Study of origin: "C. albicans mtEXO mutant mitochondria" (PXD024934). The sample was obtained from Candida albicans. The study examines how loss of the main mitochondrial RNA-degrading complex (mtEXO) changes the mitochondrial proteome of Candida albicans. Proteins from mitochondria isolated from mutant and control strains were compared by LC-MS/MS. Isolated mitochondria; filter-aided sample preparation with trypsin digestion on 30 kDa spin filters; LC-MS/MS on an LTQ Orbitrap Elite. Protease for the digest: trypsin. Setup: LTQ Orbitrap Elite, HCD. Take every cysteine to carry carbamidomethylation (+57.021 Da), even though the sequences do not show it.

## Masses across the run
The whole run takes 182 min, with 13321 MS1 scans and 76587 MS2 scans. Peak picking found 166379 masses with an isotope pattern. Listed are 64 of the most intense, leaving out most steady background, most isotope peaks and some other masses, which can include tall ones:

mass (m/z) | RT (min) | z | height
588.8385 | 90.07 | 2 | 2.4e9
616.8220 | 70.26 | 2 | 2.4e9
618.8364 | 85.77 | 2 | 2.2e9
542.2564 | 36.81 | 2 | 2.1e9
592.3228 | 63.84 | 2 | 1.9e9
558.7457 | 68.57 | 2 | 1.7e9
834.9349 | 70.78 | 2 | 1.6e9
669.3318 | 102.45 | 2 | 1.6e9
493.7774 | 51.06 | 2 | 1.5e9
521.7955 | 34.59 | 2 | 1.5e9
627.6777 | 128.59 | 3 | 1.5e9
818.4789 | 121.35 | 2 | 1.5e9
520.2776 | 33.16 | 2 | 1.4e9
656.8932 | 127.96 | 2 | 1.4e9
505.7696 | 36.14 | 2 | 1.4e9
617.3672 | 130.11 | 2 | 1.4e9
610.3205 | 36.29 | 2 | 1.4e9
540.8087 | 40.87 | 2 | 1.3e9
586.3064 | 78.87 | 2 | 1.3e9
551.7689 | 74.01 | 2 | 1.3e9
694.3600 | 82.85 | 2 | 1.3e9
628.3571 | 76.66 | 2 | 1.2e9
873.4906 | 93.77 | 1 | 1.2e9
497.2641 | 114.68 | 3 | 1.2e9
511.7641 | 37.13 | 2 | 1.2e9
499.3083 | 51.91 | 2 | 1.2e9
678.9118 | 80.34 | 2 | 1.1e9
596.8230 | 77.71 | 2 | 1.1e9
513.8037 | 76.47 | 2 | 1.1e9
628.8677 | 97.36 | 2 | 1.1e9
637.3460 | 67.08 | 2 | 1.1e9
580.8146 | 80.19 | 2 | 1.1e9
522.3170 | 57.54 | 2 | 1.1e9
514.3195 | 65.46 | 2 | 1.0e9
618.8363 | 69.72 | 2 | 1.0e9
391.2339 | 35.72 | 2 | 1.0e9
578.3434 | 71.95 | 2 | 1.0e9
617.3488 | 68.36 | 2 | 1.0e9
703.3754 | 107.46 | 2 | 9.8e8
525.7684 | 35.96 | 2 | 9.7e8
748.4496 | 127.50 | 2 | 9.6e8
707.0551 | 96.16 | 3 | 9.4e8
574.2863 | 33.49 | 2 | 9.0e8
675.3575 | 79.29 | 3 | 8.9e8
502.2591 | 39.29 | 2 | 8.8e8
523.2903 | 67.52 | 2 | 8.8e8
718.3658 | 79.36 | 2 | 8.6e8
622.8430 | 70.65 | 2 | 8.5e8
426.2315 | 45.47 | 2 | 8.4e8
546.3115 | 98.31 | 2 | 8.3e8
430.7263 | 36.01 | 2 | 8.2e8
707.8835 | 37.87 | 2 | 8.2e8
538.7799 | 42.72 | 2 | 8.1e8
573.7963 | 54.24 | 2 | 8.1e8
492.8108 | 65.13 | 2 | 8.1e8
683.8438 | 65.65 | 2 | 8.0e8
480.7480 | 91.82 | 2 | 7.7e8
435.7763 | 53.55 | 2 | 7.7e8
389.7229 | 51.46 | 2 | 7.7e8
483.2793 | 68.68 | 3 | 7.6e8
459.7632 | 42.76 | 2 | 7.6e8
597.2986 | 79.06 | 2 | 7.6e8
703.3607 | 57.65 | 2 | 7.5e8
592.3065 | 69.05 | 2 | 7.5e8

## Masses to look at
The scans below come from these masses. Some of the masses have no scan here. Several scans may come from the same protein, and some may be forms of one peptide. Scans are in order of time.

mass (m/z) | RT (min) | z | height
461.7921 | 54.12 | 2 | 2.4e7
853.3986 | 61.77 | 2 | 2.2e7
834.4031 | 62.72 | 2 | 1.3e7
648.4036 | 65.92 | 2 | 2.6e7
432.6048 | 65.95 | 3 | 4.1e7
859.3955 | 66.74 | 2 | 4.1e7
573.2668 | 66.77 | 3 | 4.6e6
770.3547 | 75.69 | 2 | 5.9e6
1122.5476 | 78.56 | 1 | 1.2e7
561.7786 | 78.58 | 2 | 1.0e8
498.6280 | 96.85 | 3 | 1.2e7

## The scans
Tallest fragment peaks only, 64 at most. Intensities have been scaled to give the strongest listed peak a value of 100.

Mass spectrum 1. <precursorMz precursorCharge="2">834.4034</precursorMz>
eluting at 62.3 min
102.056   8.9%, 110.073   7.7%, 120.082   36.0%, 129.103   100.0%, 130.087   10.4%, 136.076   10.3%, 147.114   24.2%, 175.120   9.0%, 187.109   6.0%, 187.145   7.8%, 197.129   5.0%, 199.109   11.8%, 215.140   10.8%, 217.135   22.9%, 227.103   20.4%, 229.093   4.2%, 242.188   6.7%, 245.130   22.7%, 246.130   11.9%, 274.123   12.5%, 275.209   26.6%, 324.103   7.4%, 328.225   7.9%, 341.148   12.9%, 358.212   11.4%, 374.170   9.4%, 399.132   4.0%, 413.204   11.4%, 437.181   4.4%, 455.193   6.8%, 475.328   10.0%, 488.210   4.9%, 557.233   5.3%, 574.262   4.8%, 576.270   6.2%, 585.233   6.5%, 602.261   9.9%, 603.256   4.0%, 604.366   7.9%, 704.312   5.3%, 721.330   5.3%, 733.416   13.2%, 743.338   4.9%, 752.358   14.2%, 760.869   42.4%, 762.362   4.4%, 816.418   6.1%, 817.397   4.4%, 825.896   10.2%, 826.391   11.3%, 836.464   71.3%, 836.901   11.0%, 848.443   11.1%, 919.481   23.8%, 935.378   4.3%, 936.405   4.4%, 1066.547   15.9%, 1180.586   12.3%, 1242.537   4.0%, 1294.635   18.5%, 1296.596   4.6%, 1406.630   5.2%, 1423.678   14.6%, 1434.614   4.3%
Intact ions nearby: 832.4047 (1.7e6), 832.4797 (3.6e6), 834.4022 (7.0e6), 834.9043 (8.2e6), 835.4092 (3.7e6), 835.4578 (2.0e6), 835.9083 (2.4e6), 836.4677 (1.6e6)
Assignments: imm(E) 102.056; imm(F) 120.082; y(1)-H2O 129.103; y(1)-NH3 130.087; y(1) 147.114; internal-PE-CO 199.109; a(2) 217.135; internal-PE 227.103; internal-NN 229.093; internal-LK 242.188; b(2) 245.130; y(2) 275.209; internal-PEN 341.148; b(3) 374.170; internal-PENN 455.193; y(4) 475.328; b(4) 488.210; a(5) 574.262; b(5)-NH3 585.233; b(5) 602.261; y(5) 604.366; y(6) 733.416; y(13)-NH3 2+ 752.358; y(13) 2+ 760.869; precursor-NH3 2+ 825.896; precursor-NH3 2+ 13C 826.391; y(7) 848.443; y(8) 919.481; y(9) 1066.547; y(10) 1180.586; y(11) 1294.635; y(12)-NH3 1406.630; y(12) 1423.678
Proposed peptide: FPENNFADEESLKK
Certainty: very high, 99%

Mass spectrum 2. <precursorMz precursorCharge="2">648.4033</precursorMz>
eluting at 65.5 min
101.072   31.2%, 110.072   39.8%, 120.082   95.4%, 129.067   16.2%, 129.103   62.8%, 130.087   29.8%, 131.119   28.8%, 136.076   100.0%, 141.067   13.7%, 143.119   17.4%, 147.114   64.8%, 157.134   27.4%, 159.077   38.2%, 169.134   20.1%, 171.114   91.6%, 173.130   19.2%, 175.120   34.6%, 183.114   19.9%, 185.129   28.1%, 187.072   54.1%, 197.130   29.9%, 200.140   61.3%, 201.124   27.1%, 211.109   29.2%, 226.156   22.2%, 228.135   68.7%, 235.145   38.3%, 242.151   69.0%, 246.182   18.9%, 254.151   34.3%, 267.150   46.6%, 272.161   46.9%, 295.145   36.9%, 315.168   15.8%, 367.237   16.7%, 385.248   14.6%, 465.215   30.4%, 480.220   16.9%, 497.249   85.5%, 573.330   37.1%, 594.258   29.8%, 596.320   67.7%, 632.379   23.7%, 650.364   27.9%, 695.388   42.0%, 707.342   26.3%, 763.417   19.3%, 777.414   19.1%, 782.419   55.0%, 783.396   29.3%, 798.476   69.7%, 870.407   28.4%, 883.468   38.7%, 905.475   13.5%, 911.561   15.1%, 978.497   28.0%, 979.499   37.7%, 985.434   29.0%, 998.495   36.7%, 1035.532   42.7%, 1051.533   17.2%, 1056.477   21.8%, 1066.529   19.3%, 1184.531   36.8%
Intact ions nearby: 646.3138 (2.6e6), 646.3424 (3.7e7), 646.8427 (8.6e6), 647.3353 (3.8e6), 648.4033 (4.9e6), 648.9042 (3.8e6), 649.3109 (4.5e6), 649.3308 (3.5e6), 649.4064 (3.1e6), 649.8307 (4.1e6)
Assignments: y(1)-H2O 129.103; y(1)-NH3 130.087; y(1) 147.114; a(2) 157.134; b(2) 185.129; y(2) 246.182; b(3)-H2O 254.151; b(3) 272.161; b(4)-H2O 367.237; b(4) 385.248; y(5) 573.330; y(7) 798.476; y(8) 911.561
Proposed peptide: LASLLPKPTEVK
Certainty: very high, 99%
Likely also present: IGAADYLECSAK, charge 2, m/z 649.31; its peaks: b(2) 171.114; b(3) 242.151; y(4) 465.215; y(5) 594.258; y(6) 707.342; y(7) 870.407; y(8) 985.434; y(9) 1056.477; y(11) 1184.531

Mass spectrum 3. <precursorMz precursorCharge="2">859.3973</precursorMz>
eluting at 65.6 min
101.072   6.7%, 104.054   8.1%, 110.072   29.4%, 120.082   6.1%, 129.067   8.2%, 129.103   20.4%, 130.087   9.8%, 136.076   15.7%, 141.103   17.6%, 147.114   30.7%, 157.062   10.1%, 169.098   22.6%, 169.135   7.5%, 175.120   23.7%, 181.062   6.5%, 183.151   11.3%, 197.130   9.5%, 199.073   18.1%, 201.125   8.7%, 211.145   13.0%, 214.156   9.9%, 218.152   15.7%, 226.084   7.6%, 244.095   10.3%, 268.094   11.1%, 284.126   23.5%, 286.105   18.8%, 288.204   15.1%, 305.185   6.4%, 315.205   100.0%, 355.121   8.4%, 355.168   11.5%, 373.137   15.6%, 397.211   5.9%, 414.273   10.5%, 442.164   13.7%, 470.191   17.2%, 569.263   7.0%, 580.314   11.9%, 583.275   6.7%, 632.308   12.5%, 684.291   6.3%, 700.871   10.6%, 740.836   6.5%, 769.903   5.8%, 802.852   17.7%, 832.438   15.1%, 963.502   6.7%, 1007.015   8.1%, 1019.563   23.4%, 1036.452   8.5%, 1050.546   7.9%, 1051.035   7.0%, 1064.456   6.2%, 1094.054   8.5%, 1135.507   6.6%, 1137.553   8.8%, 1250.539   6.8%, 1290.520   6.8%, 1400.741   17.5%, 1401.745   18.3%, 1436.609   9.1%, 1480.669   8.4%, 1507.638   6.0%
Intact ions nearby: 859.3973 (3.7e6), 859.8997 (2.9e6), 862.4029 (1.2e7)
Assignments: imm(M) 104.054; y(1)-H2O 129.103; y(1)-NH3 130.087; y(1) 147.114; a(2) 183.151; y(2)-NH3 201.125; b(2) 211.145; y(2) 218.152; internal-PAD 284.126; y(3) 315.205; internal-ADAD 373.137; b(4) 397.211; y(4) 414.273; internal-PADAD 470.191; internal-PADADV 569.263; b(6) 583.275; y(15) 2+ 802.852; y(9) 1036.452; y(10) 1135.507; y(11) 1250.539; y(13) 1436.609; y(14) 1507.638
Proposed peptide: IPADADVDDCTMVPAK
Certainty: very high, 99%

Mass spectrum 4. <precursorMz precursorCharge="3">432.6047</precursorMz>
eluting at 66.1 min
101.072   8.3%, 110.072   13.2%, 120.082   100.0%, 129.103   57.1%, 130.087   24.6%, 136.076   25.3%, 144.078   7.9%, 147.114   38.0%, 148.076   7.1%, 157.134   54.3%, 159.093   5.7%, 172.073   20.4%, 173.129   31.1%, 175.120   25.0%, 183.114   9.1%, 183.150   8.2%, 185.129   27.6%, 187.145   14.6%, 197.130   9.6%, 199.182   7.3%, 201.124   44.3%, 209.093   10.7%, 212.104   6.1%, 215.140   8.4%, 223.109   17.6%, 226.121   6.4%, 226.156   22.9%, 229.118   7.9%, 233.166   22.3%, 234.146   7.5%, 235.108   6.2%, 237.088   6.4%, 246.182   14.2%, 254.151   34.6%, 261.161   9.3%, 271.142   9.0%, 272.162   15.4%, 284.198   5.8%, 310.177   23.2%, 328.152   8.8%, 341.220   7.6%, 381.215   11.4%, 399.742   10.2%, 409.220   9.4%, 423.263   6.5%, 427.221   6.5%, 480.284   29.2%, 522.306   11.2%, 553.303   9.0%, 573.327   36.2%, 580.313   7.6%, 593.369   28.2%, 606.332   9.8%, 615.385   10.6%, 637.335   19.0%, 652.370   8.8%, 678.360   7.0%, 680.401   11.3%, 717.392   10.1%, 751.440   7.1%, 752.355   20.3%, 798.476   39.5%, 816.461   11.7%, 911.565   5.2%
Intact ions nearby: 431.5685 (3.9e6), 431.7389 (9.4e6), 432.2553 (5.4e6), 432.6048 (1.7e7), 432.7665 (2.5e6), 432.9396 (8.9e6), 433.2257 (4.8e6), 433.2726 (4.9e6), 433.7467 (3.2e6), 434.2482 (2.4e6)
The same neutral mass as scan 2, in a different charge state. Recurring here: that scan's b(2), b(3), y(1), y(2), y(5), y(7) and y(8).
Assignments: y(1)-H2O 129.103; y(1)-NH3 130.087; y(1) 147.114; a(2) 157.134; b(2) 185.129; y(2) 246.182; b(3)-H2O 254.151; b(3) 272.162; internal-PTE 328.152; y(7) 2+ 399.742; internal-PTEV 427.221; internal-PKPTE 553.303; y(5) 573.327; internal-PKPTEV 652.370; y(7) 798.476; y(8) 911.565
Proposed peptide: LASLLPKPTEVK
Certainty: very high, 99%
Likely also present: NGVLGLYK, charge 2, m/z 432.26; its peaks: b(2) 172.073; b(3) 271.142; y(2) 310.177; y(3) 423.263; y(4) 480.284; y(5) 593.369; b(7) 717.392

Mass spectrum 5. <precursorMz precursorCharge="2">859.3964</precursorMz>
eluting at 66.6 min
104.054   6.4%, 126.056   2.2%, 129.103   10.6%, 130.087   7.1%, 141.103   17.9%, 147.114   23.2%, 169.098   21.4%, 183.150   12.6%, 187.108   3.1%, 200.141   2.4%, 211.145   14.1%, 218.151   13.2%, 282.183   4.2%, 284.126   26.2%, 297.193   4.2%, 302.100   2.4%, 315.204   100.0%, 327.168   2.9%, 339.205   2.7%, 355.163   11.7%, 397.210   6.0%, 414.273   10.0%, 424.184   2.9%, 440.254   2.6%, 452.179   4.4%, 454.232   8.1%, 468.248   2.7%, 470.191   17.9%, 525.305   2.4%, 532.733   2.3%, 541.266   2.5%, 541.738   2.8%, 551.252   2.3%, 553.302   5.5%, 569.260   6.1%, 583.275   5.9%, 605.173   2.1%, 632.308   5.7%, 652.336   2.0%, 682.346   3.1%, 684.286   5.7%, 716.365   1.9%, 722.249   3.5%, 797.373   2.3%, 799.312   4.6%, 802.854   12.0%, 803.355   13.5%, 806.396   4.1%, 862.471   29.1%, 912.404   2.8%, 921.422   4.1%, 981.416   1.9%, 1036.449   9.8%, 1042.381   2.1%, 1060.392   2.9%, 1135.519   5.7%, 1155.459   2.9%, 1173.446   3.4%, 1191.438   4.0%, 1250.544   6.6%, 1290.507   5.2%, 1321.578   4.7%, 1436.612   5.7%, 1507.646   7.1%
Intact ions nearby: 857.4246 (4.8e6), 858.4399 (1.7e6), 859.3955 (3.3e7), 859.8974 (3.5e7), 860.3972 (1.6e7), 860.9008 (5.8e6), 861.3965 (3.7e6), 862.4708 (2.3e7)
The same precursor as scan 3. The peaks in common include that scan's y(3), y(4), y(9), y(10), y(11), y(13), y(14) and y(15) 2+.
Assignments: imm(M) 104.054; y(1)-H2O 129.103; y(1)-NH3 130.087; internal-PA-CO 141.103; y(1) 147.114; internal-PA 169.098; a(2) 183.150; y(2)-H2O 200.141; b(2) 211.145; y(2) 218.151; b(3) 282.183; internal-PAD 284.126; y(3)-H2O 297.193; internal-DAD 302.100; y(3) 315.204; internal-PADA 355.163; b(4) 397.210; y(4) 414.273; a(5) 440.254; b(5) 468.248; internal-PADAD 470.191; internal-PADADV 569.260; b(6) 583.275; b(7) 682.346; b(8) 797.373; y(15) 2+ 802.854; y(15) 2+ 13C 803.355; y(7) 806.396; b(9) 912.404; y(8) 921.422; y(9) 1036.449; y(10) 1135.519; b(11)-H2O 1155.459; y(11) 1250.544; y(12) 1321.578; y(13) 1436.612; y(14) 1507.646
Proposed peptide: IPADADVDDCTMVPAK
Certainty: very high, 99%

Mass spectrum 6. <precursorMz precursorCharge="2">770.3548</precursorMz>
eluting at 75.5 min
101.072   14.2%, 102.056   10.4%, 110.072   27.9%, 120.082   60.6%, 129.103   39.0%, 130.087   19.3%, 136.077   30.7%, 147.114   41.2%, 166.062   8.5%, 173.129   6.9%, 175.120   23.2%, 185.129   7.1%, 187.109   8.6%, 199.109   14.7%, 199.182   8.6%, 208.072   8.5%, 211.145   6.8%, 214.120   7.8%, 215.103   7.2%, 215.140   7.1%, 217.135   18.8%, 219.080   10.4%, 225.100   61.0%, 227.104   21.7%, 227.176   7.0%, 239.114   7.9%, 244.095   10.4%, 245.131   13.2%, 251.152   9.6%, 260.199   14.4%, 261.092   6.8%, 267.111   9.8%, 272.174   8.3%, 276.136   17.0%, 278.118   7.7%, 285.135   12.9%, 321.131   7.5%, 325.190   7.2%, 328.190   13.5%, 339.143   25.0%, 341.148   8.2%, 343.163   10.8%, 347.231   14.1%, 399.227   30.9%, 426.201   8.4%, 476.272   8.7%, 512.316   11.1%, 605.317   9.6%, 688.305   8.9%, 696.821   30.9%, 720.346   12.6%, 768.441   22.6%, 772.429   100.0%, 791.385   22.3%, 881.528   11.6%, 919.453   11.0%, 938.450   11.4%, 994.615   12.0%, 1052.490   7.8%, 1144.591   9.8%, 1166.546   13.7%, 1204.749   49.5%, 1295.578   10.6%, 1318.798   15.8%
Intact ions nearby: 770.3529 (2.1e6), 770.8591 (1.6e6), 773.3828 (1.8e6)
Relative to scan 1, the neutral mass is about 128.10 Da lighter. The peaks in common include that scan's b(2) and y(1). Moved by the same mass: that scan's y(4) to 347.231 (y(3) here), y(5) to 476.272 (y(4) here), y(6) to 605.317 (y(5) here), y(7) to 720.346 (y(6) here), y(8) to 791.385 (y(7) here).
Assignments: imm(E) 102.056; imm(F) 120.082; y(1)-H2O 129.103; y(1)-NH3 130.087; y(1) 147.114; a(2) 217.135; b(2) 245.131; y(2) 260.199; internal-PEN 341.148; y(3) 347.231; y(4) 476.272; y(5) 605.317; y(12)-NH3 2+ 688.305; y(12) 2+ 696.821; y(6) 720.346; y(7) 791.385; y(8) 938.450; y(9) 1052.490; y(10) 1166.546; y(11) 1295.578
Proposed peptide: FPENNFADEESLK
Certainty: very high, 99%

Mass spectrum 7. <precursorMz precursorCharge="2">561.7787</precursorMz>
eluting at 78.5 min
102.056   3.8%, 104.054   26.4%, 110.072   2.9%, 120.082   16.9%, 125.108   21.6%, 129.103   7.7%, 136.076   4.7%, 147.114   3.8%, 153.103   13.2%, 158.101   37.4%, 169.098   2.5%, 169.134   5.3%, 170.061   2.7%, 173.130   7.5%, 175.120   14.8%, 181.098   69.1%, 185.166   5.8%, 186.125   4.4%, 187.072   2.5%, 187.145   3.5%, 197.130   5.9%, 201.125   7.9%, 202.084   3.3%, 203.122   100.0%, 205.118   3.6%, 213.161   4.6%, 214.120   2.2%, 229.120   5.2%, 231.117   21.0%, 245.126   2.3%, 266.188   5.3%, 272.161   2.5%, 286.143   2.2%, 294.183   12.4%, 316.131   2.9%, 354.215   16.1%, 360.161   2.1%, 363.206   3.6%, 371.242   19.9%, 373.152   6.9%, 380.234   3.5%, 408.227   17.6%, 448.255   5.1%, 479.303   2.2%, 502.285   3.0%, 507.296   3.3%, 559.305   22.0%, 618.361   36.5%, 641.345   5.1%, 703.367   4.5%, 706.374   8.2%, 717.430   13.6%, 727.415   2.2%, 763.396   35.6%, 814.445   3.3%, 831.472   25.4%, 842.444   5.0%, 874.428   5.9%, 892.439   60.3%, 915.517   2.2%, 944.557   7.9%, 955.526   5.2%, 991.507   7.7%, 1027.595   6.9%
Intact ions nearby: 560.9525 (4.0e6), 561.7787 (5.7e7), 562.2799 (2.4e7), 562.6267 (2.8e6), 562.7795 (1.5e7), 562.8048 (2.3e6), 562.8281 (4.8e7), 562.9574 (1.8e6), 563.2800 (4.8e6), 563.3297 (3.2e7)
Assignments: imm(E) 102.056; imm(M) 104.054; imm(F) 120.082; internal-PV-CO 169.134; y(1) 175.120; internal-EG 187.072; internal-PV 197.130; internal-VE-CO 201.125; a(2) 203.122; internal-VE 229.120; b(2) 231.117; internal-VEG 286.143; y(3)-NH3 354.215; b(3) 360.161; y(3) 371.242; y(4) 502.285; y(5) 559.305; y(6) 706.374; y(7) 763.396; y(8)-H2O 874.428; y(8) 892.439; y(9) 991.507
Proposed peptide: MVEGFGMPVR
Certainty: very high, 99%

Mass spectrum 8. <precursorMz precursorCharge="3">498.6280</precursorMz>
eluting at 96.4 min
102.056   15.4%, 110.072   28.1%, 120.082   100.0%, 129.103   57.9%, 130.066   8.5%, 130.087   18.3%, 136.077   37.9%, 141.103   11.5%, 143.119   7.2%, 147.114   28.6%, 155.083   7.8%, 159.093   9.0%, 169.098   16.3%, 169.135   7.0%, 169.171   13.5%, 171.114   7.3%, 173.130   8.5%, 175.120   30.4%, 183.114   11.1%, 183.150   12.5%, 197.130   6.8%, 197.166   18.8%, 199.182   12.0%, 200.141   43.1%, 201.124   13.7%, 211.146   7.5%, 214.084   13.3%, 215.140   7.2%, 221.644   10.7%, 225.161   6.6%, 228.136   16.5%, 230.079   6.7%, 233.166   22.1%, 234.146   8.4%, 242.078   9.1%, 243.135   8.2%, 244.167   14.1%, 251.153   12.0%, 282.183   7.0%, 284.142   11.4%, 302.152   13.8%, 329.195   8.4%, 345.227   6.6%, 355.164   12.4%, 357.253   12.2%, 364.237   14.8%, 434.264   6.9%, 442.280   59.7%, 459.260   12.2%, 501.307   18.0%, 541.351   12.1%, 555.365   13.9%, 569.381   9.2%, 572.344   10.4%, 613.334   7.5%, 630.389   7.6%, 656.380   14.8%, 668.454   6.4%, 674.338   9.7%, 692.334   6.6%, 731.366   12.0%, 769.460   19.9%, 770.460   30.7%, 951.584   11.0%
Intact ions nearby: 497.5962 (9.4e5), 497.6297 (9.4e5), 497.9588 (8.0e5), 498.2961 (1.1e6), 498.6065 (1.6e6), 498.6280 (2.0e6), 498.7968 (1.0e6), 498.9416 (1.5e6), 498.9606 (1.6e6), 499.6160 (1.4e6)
Assignments: imm(E) 102.056; y(1)-H2O 129.103; y(1)-NH3 130.087; y(1) 147.114; a(2) 215.140; b(2) 243.135; y(5) 501.307; y(6) 572.344
Proposed peptide: IEIPAGEVIAPGSIK
Certainty: high, 90%

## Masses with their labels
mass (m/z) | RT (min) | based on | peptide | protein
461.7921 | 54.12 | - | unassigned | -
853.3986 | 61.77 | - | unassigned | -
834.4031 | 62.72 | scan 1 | FPENNFADEESLKK | YDJ1
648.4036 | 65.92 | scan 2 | LASLLPKPTEVK | YDJ1
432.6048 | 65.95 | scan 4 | LASLLPKPTEVK | YDJ1
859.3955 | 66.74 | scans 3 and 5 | IPADADVDDCTMVPAK | YDJ1
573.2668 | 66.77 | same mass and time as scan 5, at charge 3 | IPADADVDDCTMVPAK | YDJ1
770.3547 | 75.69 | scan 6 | FPENNFADEESLK | YDJ1
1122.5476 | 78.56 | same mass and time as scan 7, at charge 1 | MVEGFGMPVR | YDJ1
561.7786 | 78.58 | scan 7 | MVEGFGMPVR | YDJ1
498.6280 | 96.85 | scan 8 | IEIPAGEVIAPGSIK | YDJ1

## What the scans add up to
- Scans 1, 2, 3, 4, 5, 6, 7 and 8: 6 peptides of Mitochondrial protein import protein MAS5 (YDJ1, A0A8H6BX70). These scans cover residues 290-314 and 328-369 of its 393 residues.